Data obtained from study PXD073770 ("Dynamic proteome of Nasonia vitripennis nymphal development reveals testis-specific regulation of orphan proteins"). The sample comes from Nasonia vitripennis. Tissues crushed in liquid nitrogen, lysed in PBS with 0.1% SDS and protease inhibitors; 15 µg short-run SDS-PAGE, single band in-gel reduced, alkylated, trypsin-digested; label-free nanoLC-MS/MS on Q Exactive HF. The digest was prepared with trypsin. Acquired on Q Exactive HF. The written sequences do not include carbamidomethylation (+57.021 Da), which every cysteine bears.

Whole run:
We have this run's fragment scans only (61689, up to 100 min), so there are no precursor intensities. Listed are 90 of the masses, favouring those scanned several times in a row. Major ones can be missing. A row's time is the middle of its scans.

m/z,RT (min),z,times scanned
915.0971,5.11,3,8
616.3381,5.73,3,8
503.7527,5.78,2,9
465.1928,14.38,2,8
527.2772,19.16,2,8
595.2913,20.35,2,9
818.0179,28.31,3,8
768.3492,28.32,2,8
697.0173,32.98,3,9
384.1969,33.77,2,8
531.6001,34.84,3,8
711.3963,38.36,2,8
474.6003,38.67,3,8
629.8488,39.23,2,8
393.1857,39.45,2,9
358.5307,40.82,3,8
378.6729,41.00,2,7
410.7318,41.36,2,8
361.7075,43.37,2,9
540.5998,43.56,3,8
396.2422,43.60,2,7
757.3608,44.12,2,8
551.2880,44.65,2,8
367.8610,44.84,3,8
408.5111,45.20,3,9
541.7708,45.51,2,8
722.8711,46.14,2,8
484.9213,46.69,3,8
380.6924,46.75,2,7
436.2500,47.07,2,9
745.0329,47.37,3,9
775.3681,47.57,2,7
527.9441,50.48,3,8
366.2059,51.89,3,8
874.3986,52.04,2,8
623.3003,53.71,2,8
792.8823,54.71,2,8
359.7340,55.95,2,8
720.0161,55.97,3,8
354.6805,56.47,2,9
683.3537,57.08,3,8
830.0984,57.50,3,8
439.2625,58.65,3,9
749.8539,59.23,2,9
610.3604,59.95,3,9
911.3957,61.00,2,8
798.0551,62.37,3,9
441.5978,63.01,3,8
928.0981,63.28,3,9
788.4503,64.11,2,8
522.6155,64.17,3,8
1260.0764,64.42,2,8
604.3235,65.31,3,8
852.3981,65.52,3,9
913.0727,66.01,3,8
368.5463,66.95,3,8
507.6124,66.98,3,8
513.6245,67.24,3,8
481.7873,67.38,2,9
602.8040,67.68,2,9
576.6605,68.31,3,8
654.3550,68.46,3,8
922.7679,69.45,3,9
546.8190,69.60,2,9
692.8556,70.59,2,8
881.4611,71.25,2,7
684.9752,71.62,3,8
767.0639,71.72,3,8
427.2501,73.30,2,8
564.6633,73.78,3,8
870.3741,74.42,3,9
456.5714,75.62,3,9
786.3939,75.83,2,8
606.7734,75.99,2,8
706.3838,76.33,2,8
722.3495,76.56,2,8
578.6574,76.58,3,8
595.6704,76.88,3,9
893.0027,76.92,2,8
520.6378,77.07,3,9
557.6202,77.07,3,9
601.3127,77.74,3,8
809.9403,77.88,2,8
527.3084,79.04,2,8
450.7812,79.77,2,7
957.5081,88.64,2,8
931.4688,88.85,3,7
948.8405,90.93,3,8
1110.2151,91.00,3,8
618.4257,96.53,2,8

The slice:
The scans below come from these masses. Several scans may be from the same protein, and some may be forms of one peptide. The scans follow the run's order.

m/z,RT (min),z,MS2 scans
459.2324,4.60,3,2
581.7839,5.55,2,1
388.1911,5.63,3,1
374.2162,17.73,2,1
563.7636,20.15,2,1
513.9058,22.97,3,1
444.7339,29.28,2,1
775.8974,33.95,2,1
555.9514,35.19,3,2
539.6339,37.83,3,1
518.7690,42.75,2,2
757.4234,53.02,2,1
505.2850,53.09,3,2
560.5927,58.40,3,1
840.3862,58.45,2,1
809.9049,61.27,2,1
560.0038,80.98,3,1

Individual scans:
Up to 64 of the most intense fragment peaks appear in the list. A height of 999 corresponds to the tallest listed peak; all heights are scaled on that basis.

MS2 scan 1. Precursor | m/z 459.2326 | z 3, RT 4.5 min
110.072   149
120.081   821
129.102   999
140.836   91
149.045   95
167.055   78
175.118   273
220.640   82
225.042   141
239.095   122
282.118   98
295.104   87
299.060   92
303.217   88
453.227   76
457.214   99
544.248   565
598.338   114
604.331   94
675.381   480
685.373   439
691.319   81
Interpretation: GRENSFSGTHKR, 0.99
Protein: RNA helicase (100119520, A0A7M7QJ42)
Fragment assignments:
m/z 110.072: immonium H
m/z 120.081: immonium F
m/z 175.118: y(1)
m/z 220.640: y(3)^2
m/z 303.217: y(2)
m/z 453.227: parent-H2O^3
m/z 457.214: b(4)
m/z 544.248: b(5)
m/z 598.338: y(5)
m/z 685.373: y(6)
m/z 691.319: b(6)

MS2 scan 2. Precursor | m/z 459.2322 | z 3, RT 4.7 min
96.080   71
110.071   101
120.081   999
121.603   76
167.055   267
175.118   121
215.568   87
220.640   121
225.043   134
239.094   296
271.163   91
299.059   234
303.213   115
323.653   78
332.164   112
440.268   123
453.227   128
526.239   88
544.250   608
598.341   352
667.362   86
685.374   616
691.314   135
The same precursor as scan 1 and at about the same time. Recurring here: scan 1's b(5), b(6), y(1), y(2), y(3)^2, y(5) and y(6).
Interpretation: GRENSFSGTHKR, 0.99
Protein: RNA helicase (100119520, A0A7M7QJ42)
Fragment assignments:
m/z 110.071: immonium H
m/z 120.081: immonium F
m/z 175.118: y(1)
m/z 220.640: y(3)^2
m/z 271.163: y(4)^2
m/z 303.213: y(2)
m/z 440.268: y(3)
m/z 453.227: parent-H2O^3
m/z 526.239: b(5)-H2O
m/z 544.250: b(5)
m/z 598.341: y(5)
m/z 667.362: y(6)-H2O
m/z 685.374: y(6)
m/z 691.314: b(6)

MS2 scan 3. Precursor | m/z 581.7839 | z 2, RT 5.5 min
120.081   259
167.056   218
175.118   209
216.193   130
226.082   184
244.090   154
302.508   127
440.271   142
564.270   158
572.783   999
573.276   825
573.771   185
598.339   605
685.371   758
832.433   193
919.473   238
Against scan 2, this peptide measures about 213.12 Da lighter. The peaks in common include that scan's y(1), y(3), y(5) and y(6).
Interpretation: ENSFSGTHKR, 0.99
Protein: RNA helicase (100119520, A0A7M7QJ42)
Fragment assignments:
m/z 120.081: immonium F
m/z 175.118: y(1)
m/z 226.082: b(2)-H2O
m/z 244.090: b(2)
m/z 440.271: y(3)
m/z 598.339: y(5)
m/z 685.371: y(6)
m/z 832.433: y(7)
m/z 919.473: y(8)

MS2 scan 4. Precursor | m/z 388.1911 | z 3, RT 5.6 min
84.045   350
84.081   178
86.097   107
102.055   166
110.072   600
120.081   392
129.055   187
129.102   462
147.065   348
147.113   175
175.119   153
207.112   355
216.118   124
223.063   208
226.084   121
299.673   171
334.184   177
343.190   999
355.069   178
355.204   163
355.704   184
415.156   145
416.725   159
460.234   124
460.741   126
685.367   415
Interpretation: ENSFSGTHKR, 0.99
Protein: RNA helicase (100119520, A0A7M7QJ42)
Fragment assignments:
m/z 84.045: immonium E-H2O
m/z 84.081: immonium K-NH3
m/z 102.055: a(1)
m/z 110.072: immonium H
m/z 120.081: immonium F
m/z 175.119: y(1)
m/z 226.084: b(2)-H2O
m/z 299.673: y(5)^2
m/z 334.184: y(6)-H2O^2
m/z 343.190: y(6)^2
m/z 416.725: y(7)^2
m/z 460.234: y(8)^2
m/z 685.367: y(6)

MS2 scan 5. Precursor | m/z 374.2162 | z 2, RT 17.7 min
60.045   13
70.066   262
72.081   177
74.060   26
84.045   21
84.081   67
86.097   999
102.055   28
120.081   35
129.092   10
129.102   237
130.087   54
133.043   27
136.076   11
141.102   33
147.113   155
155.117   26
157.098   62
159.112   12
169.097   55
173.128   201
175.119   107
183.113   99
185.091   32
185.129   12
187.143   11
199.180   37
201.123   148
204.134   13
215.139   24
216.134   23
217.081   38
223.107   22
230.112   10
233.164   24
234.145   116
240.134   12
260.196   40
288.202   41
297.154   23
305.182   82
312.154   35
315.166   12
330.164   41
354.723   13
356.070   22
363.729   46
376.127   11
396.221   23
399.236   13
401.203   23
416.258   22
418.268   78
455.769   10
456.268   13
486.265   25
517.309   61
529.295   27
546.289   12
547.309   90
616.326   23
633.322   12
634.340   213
Interpretation: LSELASK, 0.99
Protein: RNA helicase (100119520, A0A7M7QJ42)
Fragment assignments:
m/z 60.045: immonium S
m/z 84.045: immonium E-H2O
m/z 84.081: immonium K-NH3
m/z 86.097: immonium L/I
m/z 102.055: immonium E
m/z 129.102: y(1)-H2O
m/z 130.087: y(1)-NH3
m/z 147.113: y(1)
m/z 173.128: a(2)
m/z 183.113: b(2)-H2O
m/z 185.129: int(LA)
m/z 201.123: b(2)
m/z 216.134: y(2)-H2O
m/z 217.081: int(SE)
m/z 234.145: y(2)
m/z 305.182: y(3)
m/z 312.154: b(3)-H2O
m/z 330.164: b(3)
m/z 401.203: int(SELA)
m/z 418.268: y(4)
m/z 529.295: y(5)-H2O
m/z 547.309: y(5)
m/z 616.326: y(6)-H2O
m/z 634.340: y(6)

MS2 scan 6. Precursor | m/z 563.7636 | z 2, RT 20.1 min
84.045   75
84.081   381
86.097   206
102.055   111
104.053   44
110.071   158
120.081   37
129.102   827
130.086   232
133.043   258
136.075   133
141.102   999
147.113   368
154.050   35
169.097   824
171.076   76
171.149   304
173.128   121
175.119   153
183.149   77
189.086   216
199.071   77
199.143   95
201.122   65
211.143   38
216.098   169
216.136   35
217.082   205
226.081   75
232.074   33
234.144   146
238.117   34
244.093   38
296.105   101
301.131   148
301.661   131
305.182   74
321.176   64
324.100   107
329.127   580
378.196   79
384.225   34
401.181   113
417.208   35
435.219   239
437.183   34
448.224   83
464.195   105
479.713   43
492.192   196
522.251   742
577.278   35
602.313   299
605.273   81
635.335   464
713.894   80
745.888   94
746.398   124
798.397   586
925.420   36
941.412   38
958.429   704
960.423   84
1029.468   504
Interpretation: PACYISGGSSK, 0.99
Protein: protein-synthesizing GTPase (100123987, A0A7M7G8F3)
Fragment assignments:
m/z 84.081: immonium K-NH3
m/z 86.097: immonium L/I
m/z 129.102: y(1)-H2O
m/z 130.086: y(1)-NH3
m/z 133.043: immonium C(cam)
m/z 136.075: immonium Y
m/z 141.102: a(2)
m/z 147.113: y(1)
m/z 169.097: b(2)
m/z 173.128: int(IS-CO)
m/z 201.122: int(IS)
m/z 216.136: y(2)-H2O
m/z 232.074: int(AC)
m/z 234.144: y(2)
m/z 296.105: int(CY-CO)
m/z 301.131: a(3)
m/z 321.176: y(3)
m/z 324.100: int(CY)
m/z 329.127: b(3)
m/z 378.196: y(4)
m/z 417.208: y(5)-H2O
m/z 435.219: y(5)
m/z 437.183: int(CYI)
m/z 464.195: a(4)
m/z 479.713: y(9)^2
m/z 492.192: b(4)
m/z 522.251: y(6)
m/z 577.278: a(5)
m/z 605.273: b(5)
m/z 635.335: y(7)
m/z 798.397: y(8)
m/z 958.429: y(9)
m/z 1029.468: y(10)

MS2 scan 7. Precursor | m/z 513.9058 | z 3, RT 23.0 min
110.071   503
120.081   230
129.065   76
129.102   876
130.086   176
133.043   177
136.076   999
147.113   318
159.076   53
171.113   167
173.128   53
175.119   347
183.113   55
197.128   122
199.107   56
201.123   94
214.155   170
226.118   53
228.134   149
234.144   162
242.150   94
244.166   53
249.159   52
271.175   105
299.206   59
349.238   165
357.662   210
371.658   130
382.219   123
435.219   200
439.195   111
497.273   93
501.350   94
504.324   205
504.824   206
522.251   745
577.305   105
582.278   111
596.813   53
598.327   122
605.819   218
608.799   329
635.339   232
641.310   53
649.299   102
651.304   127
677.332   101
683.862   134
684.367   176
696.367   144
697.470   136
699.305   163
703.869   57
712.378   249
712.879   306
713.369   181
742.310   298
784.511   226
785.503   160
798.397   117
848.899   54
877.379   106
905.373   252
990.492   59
Compared with scan 6, the neutral mass is about 413.18 Da heavier. Shared peaks include that scan's y(1), y(2), y(5), y(6), y(7) and y(8). Moved by the same mass: scan 6's b(2) to 582.278 (b(5) here), b(3) to 742.310 (b(6) here), b(4) to 905.373 (b(7) here).
Interpretation: CPRPACYISGGSSK, 0.99
Protein: protein-synthesizing GTPase (100123987, A0A7M7G8F3)
Fragment assignments:
m/z 129.102: y(1)-H2O
m/z 130.086: y(1)-NH3
m/z 133.043: a(1)
m/z 136.076: immonium Y
m/z 147.113: y(1)
m/z 234.144: y(2)
m/z 371.658: b(6)^2
m/z 435.219: y(5)
m/z 522.251: y(6)
m/z 582.278: b(5)
m/z 635.339: y(7)
m/z 742.310: b(6)
m/z 798.397: y(8)
m/z 877.379: a(7)
m/z 905.373: b(7)

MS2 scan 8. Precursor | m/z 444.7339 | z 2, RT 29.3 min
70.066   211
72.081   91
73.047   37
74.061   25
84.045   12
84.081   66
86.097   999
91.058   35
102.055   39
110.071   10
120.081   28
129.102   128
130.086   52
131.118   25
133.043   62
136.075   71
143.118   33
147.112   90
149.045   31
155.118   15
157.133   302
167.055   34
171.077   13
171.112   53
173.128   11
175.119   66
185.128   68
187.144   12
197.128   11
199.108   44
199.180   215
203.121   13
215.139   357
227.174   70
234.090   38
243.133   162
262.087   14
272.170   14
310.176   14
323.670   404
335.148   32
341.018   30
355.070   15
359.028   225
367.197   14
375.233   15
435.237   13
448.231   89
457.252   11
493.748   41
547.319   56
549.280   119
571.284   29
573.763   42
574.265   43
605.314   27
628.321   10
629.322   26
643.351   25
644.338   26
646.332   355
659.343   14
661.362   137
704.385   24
Interpretation: IEPTLCR, 0.98
Protein: protein-synthesizing GTPase (100123987, A0A7M7G8F3)
Fragment assignments:
m/z 70.066: immonium P
m/z 74.061: immonium T
m/z 84.045: immonium E-H2O
m/z 86.097: immonium L/I
m/z 102.055: immonium E
m/z 133.043: immonium C(cam)
m/z 171.112: int(PT-CO)
m/z 175.119: y(1)
m/z 199.108: int(PT)
m/z 215.139: a(2)
m/z 243.133: b(2)
m/z 323.670: y(5)^2
m/z 335.148: y(2)
m/z 448.231: y(3)
m/z 549.280: y(4)
m/z 628.321: y(5)-H2O
m/z 646.332: y(5)

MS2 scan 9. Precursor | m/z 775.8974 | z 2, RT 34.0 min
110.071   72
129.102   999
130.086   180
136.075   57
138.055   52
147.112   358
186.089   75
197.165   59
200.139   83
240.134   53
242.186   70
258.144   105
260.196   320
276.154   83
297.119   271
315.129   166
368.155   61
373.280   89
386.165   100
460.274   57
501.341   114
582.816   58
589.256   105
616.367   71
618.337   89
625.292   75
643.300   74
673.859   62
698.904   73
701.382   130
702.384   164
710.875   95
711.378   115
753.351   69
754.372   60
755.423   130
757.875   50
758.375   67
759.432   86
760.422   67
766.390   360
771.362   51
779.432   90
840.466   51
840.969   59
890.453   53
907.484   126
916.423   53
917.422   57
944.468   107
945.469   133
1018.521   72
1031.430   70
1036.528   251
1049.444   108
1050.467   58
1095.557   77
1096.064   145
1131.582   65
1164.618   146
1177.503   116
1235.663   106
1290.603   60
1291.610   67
Interpretation: EGQAKEQYDQILK selected as M+1, 0.99
Protein: protein-synthesizing GTPase (100123987, A0A7M7G8F3)
Fragment assignments:
m/z 129.102: y(1)-H2O
m/z 130.086: y(1)-NH3
m/z 136.075: immonium Y
m/z 147.112: y(1)
m/z 200.139: int(AK)
m/z 240.134: int(KE-H2O)
m/z 242.186: y(2)-H2O
m/z 258.144: int(KE)
m/z 260.196: y(2)
m/z 297.119: b(3)-H2O
m/z 315.129: b(3)
m/z 368.155: b(4)-H2O
m/z 373.280: y(3)
m/z 386.165: b(4)
m/z 501.341: y(4)
m/z 582.816: y(9)^2
m/z 589.256: b(10)^2
m/z 616.367: y(5)
m/z 618.337: y(10)^2
m/z 625.292: b(6)-H2O
m/z 643.300: b(6)
m/z 673.859: y(11)-NH3^2
m/z 710.875: y(12)^2
m/z 711.378: y(12)^2 iso1
m/z 753.351: b(7)-H2O
m/z 766.390: parent-H2O^2
m/z 771.362: b(7)
m/z 779.432: y(6)
m/z 890.453: y(7)-NH3
m/z 907.484: y(7)
m/z 916.423: b(8)-H2O
m/z 917.422: b(8)-H2O iso1
m/z 1018.521: y(8)-H2O
m/z 1031.430: b(9)-H2O
m/z 1036.528: y(8)
m/z 1049.444: b(9)
m/z 1164.618: y(9)
m/z 1177.503: b(10)
m/z 1235.663: y(10)
m/z 1290.603: b(11)
m/z 1291.610: b(11) iso1

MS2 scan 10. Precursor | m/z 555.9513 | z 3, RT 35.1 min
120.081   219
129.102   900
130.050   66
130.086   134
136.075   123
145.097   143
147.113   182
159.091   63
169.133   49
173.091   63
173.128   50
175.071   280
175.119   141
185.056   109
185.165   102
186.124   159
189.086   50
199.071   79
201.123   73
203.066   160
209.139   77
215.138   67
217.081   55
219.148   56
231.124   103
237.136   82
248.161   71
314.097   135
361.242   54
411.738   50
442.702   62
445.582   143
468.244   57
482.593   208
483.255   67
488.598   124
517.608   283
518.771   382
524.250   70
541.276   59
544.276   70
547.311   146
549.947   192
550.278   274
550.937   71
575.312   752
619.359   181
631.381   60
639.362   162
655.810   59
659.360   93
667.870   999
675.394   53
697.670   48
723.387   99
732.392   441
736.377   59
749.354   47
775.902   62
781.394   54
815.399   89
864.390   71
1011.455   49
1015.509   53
Interpretation: DSEGKLTCRPIFSR, 0.99
Protein: protein-synthesizing GTPase (100123987, A0A7M7G8F3)
Fragment assignments:
m/z 120.081: immonium F
m/z 175.071: a(2)
m/z 175.119: y(1)
m/z 185.056: b(2)-H2O
m/z 186.124: int(GK)
m/z 189.086: int(SE-CO)
m/z 199.071: int(SE-H2O)
m/z 203.066: b(2)
m/z 215.138: int(LT)
m/z 217.081: int(SE)
m/z 314.097: b(3)-H2O
m/z 445.582: y(11)^3
m/z 468.244: y(7)^2
m/z 488.598: y(12)^3
m/z 517.608: y(13)^3
m/z 518.771: y(8)^2
m/z 524.250: b(9)^2
m/z 549.947: parent-H2O^3
m/z 550.278: parent-NH3^3
m/z 575.312: y(9)^2
m/z 619.359: y(5)
m/z 639.362: y(10)^2
m/z 659.360: y(11)-NH3^2
m/z 667.870: y(11)^2
m/z 723.387: y(12)-H2O^2
m/z 732.392: y(12)^2
m/z 775.902: y(13)^2

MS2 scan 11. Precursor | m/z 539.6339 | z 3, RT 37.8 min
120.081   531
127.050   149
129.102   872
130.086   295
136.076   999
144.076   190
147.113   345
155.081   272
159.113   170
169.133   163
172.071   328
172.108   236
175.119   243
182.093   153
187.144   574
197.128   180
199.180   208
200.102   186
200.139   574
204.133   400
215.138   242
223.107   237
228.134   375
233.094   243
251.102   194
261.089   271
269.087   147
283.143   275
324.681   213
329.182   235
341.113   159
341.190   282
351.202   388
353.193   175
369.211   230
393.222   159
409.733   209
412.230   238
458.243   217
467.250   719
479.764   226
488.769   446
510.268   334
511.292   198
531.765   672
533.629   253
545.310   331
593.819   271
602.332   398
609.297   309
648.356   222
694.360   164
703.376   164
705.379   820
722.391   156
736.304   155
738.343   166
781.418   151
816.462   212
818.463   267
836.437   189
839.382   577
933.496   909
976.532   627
Interpretation: QATINIGTIGHVAHGK, 0.99
Protein: protein-synthesizing GTPase (100123987, A0A7M7G8F3)
Fragment assignments:
m/z 129.102: y(1)-H2O
m/z 130.086: y(1)-NH3
m/z 147.113: y(1)
m/z 172.108: a(2)
m/z 182.093: b(2)-H2O
m/z 200.102: b(2)
m/z 204.133: y(2)
m/z 283.143: b(3)-H2O
m/z 324.681: y(6)^2
m/z 329.182: int(TIN)
m/z 341.190: y(3)
m/z 353.193: y(7)^2
m/z 409.733: y(8)^2
m/z 412.230: y(4)
m/z 479.764: y(10)-H2O^2
m/z 488.769: y(10)^2
m/z 510.268: b(5)-H2O
m/z 511.292: y(5)
m/z 533.629: parent-H2O^3
m/z 545.310: y(11)^2
m/z 593.819: y(12)-NH3^2
m/z 602.332: y(12)^2
m/z 648.356: y(6)
m/z 705.379: y(7)
m/z 781.418: b(8)-H2O
m/z 818.463: y(8)
m/z 976.532: y(10)

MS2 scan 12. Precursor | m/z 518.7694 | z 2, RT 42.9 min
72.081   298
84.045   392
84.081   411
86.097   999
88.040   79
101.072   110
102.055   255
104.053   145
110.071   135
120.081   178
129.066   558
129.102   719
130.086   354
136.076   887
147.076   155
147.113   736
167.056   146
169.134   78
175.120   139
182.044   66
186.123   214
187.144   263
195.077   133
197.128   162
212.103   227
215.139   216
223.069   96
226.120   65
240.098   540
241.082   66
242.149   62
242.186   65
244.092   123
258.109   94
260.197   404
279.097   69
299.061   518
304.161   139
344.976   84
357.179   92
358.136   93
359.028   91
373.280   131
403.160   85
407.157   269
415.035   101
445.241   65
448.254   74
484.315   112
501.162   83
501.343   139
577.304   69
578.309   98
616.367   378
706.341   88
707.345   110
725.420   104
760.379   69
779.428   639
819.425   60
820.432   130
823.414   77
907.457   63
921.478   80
Interpretation: EQYDQILK, 0.99
Protein: protein-synthesizing GTPase (100123987, A0A7M7G8F3)
Fragment assignments:
m/z 84.045: immonium E-H2O
m/z 84.081: immonium K-NH3
m/z 86.097: immonium L/I
m/z 88.040: immonium D
m/z 101.072: immonium Q
m/z 102.055: a(1)
m/z 129.102: y(1)-H2O
m/z 130.086: y(1)-NH3
m/z 136.076: immonium Y
m/z 147.113: y(1)
m/z 240.098: b(2)-H2O
m/z 241.082: b(2)-NH3
m/z 242.149: int(QI)
m/z 242.186: y(2)-H2O
m/z 244.092: int(DQ)
m/z 258.109: b(2)
m/z 260.197: y(2)
m/z 279.097: int(YD)
m/z 357.179: int(DQI)
m/z 373.280: y(3)
m/z 403.160: b(3)-H2O
m/z 407.157: int(QYD)
m/z 445.241: y(7)-H2O^2
m/z 484.315: y(4)-NH3
m/z 501.343: y(4)
m/z 616.367: y(5)
m/z 779.428: y(6)

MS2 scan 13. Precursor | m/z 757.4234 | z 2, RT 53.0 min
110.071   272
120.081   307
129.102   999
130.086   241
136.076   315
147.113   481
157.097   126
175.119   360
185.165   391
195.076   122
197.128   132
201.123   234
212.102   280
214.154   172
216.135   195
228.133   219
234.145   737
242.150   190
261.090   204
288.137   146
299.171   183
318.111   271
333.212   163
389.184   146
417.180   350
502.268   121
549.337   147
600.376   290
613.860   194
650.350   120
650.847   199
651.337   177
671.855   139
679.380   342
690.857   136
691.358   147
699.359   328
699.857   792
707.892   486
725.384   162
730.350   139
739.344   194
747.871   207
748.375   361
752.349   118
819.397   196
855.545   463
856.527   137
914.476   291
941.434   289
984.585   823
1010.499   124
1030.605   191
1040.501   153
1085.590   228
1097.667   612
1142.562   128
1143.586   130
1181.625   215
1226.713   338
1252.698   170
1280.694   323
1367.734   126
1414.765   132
Interpretation: VGMEIEVRPGLVSK, 0.99
Protein: protein-synthesizing GTPase (100123987, A0A7M7G8F3)
Fragment assignments:
m/z 129.102: a(2)
m/z 130.086: y(1)-NH3
m/z 147.113: y(1)
m/z 157.097: b(2)
m/z 216.135: y(2)-H2O
m/z 234.145: y(2)
m/z 261.090: int(ME)
m/z 288.137: b(3)
m/z 318.111: int(GME)
m/z 333.212: y(3)
m/z 389.184: a(4)
m/z 417.180: b(4)
m/z 549.337: y(10)^2
m/z 600.376: y(6)
m/z 613.860: y(11)^2
m/z 679.380: y(12)^2
m/z 707.892: y(13)^2
m/z 855.545: y(8)
m/z 914.476: b(8)
m/z 984.585: y(9)
m/z 1097.667: y(10)
m/z 1181.625: b(11)
m/z 1226.713: y(11)
m/z 1280.694: b(12)
m/z 1367.734: b(13)
m/z 1414.765: y(13)

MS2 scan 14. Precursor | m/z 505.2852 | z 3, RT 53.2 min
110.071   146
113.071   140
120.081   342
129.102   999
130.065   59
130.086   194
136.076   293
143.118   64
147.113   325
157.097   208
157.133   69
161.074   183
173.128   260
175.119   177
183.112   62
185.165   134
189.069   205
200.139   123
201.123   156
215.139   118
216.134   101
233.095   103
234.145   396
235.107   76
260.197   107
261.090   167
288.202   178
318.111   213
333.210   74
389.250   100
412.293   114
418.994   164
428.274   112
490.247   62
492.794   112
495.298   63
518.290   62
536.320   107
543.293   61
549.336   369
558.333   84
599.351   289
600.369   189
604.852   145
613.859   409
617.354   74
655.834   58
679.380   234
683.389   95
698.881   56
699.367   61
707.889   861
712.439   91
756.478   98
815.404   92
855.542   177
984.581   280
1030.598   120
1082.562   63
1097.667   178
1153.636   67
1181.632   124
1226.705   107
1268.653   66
The same neutral mass as scan 13, at another charge and at about the same time. Recurring here: that scan's y(8), y(9), y(10), y(10)^2, y(11), y(11)^2, y(12)^2 and y(13)^2.
Interpretation: VGMEIEVRPGLVSK, 0.99
Protein: protein-synthesizing GTPase (100123987, A0A7M7G8F3)
Fragment assignments:
m/z 129.102: a(2)
m/z 130.086: y(1)-NH3
m/z 147.113: y(1)
m/z 157.097: b(2)
m/z 161.074: int(GM-CO)
m/z 189.069: int(GM)
m/z 215.139: y(4)-NH3^2
m/z 216.134: y(2)-H2O
m/z 233.095: int(ME-CO)
m/z 234.145: y(2)
m/z 261.090: int(ME)
m/z 318.111: int(GME)
m/z 333.210: y(3)
m/z 428.274: y(8)^2
m/z 492.794: y(9)^2
m/z 549.336: y(10)^2
m/z 600.369: y(6)
m/z 604.852: y(11)-H2O^2
m/z 613.859: y(11)^2
m/z 679.380: y(12)^2
m/z 698.881: y(13)-H2O^2
m/z 707.889: y(13)^2
m/z 756.478: y(7)
m/z 855.542: y(8)
m/z 984.581: y(9)
m/z 1097.667: y(10)
m/z 1153.636: a(11)
m/z 1181.632: b(11)
m/z 1226.705: y(11)

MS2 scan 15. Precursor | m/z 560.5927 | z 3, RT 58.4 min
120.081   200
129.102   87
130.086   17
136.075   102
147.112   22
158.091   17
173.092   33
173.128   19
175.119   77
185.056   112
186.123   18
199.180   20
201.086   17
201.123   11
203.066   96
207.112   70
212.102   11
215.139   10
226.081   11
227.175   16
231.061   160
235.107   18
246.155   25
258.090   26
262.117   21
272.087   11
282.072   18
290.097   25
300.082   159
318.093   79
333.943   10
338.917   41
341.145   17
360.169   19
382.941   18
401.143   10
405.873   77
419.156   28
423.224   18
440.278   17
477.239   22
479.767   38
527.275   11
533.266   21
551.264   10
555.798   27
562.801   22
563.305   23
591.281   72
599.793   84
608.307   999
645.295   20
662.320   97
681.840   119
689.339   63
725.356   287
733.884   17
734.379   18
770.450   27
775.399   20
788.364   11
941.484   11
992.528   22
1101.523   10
Interpretation: DDSFPCLRPICSGR, 0.99
Protein: protein-synthesizing GTPase (100123987, A0A7M7G8F3)
Fragment assignments:
m/z 120.081: immonium F
m/z 158.091: y(1)-NH3
m/z 175.119: y(1)
m/z 203.066: a(2)
m/z 207.112: int(SF-CO)
m/z 231.061: b(2)
m/z 235.107: int(SF)
m/z 258.090: int(PC)
m/z 290.097: a(3)
m/z 300.082: b(3)-H2O
m/z 318.093: b(3)
m/z 423.224: y(7)^2
m/z 479.767: y(8)^2
m/z 527.275: int(PCLR)
m/z 551.264: y(9)-NH3^2
m/z 599.793: y(10)-NH3^2
m/z 608.307: y(10)^2
m/z 681.840: y(11)^2
m/z 689.339: y(6)
m/z 725.356: y(12)^2
m/z 1101.523: y(9)-NH3

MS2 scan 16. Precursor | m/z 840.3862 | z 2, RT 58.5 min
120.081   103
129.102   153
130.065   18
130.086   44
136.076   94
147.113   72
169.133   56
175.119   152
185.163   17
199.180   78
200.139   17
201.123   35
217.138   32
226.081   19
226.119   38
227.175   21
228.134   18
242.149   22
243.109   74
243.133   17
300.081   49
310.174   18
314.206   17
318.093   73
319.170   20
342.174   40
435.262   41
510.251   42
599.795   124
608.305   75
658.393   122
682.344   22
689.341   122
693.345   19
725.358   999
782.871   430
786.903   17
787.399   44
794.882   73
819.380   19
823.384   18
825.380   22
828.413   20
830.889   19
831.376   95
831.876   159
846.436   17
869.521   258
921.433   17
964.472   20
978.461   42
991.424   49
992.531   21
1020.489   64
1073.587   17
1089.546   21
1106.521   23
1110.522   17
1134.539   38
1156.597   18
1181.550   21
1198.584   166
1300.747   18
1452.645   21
The same neutral mass as scan 15, in a different charge state and at about the same time. Shared peaks include scan 15's b(3), y(1), y(6), y(10)^2 and y(12)^2.
Interpretation: DDSFPCLRPICSGR, 0.99
Protein: protein-synthesizing GTPase (100123987, A0A7M7G8F3)
Fragment assignments:
m/z 120.081: immonium F
m/z 175.119: y(1)
m/z 300.081: b(3)-H2O
m/z 318.093: b(3)
m/z 319.170: y(3)
m/z 599.795: y(10)-NH3^2
m/z 608.305: y(10)^2
m/z 689.341: y(6)
m/z 725.358: y(12)^2
m/z 782.871: y(13)^2
m/z 828.413: y(7)-NH3
m/z 831.376: parent-H2O^2
m/z 831.876: parent-NH3^2
m/z 991.424: b(8)
m/z 1198.584: y(10)-NH3

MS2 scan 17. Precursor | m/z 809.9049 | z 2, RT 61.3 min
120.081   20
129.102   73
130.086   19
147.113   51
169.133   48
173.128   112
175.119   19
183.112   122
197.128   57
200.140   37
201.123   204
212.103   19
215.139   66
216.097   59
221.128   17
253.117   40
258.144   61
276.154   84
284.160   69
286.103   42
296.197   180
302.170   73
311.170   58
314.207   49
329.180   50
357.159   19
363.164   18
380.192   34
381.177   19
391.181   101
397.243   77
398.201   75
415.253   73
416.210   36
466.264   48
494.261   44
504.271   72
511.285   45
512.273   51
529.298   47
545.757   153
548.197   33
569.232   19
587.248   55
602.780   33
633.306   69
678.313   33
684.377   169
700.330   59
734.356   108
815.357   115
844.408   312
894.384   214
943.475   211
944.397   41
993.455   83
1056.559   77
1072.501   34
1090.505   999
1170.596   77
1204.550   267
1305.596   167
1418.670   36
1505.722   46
Interpretation: ISLTNPVCTEIDEK, 0.99
Protein: protein-synthesizing GTPase (100123987, A0A7M7G8F3)
Fragment assignments:
m/z 129.102: y(1)-H2O
m/z 130.086: y(1)-NH3
m/z 147.113: y(1)
m/z 169.133: int(PV-CO)
m/z 173.128: a(2)
m/z 183.112: b(2)-H2O
m/z 197.128: int(PV)
m/z 201.123: b(2)
m/z 212.103: int(NP)
m/z 215.139: int(LT)
m/z 216.097: int(TN)
m/z 258.144: y(2)-H2O
m/z 276.154: y(2)
m/z 284.160: int(SLT-H2O)
m/z 296.197: b(3)-H2O
m/z 302.170: int(SLT)
m/z 311.170: int(NPV)
m/z 314.207: b(3)
m/z 329.180: int(LTN)
m/z 357.159: int(PVC)
m/z 391.181: y(3)
m/z 397.243: b(4)-H2O
m/z 415.253: b(4)
m/z 416.210: int(SLTN)
m/z 511.285: b(5)-H2O
m/z 512.273: b(5)-NH3
m/z 529.298: b(5)
m/z 545.757: y(9)^2
m/z 587.248: int(PVCTE)
m/z 602.780: y(10)^2
m/z 633.306: y(5)
m/z 700.330: int(PVCTEI)
m/z 734.356: y(6)
m/z 894.384: y(7)
m/z 993.455: y(8)
m/z 1072.501: y(9)-H2O
m/z 1090.505: y(9)
m/z 1204.550: y(10)
m/z 1305.596: y(11)
m/z 1418.670: y(12)
m/z 1505.722: y(13)

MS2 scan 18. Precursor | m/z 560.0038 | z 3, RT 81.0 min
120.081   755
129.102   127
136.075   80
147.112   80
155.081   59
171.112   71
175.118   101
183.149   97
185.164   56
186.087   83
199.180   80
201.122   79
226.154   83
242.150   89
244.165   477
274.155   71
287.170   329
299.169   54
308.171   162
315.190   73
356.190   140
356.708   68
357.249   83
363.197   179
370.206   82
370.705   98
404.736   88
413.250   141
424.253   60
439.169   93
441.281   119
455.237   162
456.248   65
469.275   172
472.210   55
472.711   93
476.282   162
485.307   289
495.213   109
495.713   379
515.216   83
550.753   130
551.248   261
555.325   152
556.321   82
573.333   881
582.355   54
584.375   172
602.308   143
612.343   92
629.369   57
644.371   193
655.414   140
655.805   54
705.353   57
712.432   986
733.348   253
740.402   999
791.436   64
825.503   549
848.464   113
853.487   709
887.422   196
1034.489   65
Interpretation: ADRLVGQILGAVGALPK, 0.99
Protein: protein-synthesizing GTPase (100123987, A0A7M7G8F3)
Fragment assignments:
m/z 129.102: y(1)-H2O
m/z 147.112: y(1)
m/z 226.154: y(2)-H2O
m/z 242.150: int(LGA)
m/z 244.165: y(2)
m/z 299.169: int(GQI)
m/z 357.249: y(3)
m/z 370.705: b(7)^2
m/z 485.307: y(5)
m/z 555.325: b(5)
m/z 584.375: y(6)
m/z 612.343: b(6)
m/z 655.414: y(7)
m/z 712.432: y(8)
m/z 740.402: b(7)
m/z 853.487: b(8)

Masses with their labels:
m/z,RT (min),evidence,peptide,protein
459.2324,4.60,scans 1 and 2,GRENSFSGTHKR,RNA helicase (A0A7M7QJ42)
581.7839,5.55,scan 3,ENSFSGTHKR,RNA helicase (A0A7M7QJ42)
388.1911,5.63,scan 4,ENSFSGTHKR,RNA helicase (A0A7M7QJ42)
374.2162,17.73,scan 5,LSELASK,RNA helicase (A0A7M7QJ42)
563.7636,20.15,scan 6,PACYISGGSSK,protein-synthesizing GTPase (A0A7M7G8F3)
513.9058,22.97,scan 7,CPRPACYISGGSSK,protein-synthesizing GTPase (A0A7M7G8F3)
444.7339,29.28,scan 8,IEPTLCR,protein-synthesizing GTPase (A0A7M7G8F3)
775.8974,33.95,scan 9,EGQAKEQYDQILK selected as M+1,protein-synthesizing GTPase (A0A7M7G8F3)
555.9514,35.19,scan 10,DSEGKLTCRPIFSR,protein-synthesizing GTPase (A0A7M7G8F3)
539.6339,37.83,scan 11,QATINIGTIGHVAHGK,protein-synthesizing GTPase (A0A7M7G8F3)
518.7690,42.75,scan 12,EQYDQILK,protein-synthesizing GTPase (A0A7M7G8F3)
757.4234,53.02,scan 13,VGMEIEVRPGLVSK,protein-synthesizing GTPase (A0A7M7G8F3)
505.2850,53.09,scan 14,VGMEIEVRPGLVSK,protein-synthesizing GTPase (A0A7M7G8F3)
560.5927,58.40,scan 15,DDSFPCLRPICSGR,protein-synthesizing GTPase (A0A7M7G8F3)
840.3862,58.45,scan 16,DDSFPCLRPICSGR,protein-synthesizing GTPase (A0A7M7G8F3)
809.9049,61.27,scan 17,ISLTNPVCTEIDEK,protein-synthesizing GTPase (A0A7M7G8F3)
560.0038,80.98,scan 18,ADRLVGQILGAVGALPK,protein-synthesizing GTPase (A0A7M7G8F3)

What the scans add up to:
- Scans 1, 2, 3, 4 and 5: 3 peptides of RNA helicase (100119520, A0A7M7QJ42). These scans cover residues 529-535 and 553-564 of its 576 residues.
- Scans 6, 7, 8, 9, 10, 11, 12, 13, 14, 15, 16, 17 and 18: 11 peptides of protein-synthesizing GTPase (100123987, A0A7M7G8F3). These scans cover residues 40-55, 97-124, 198-210, 291-318, 344-367 and 428-441 of its 473 residues.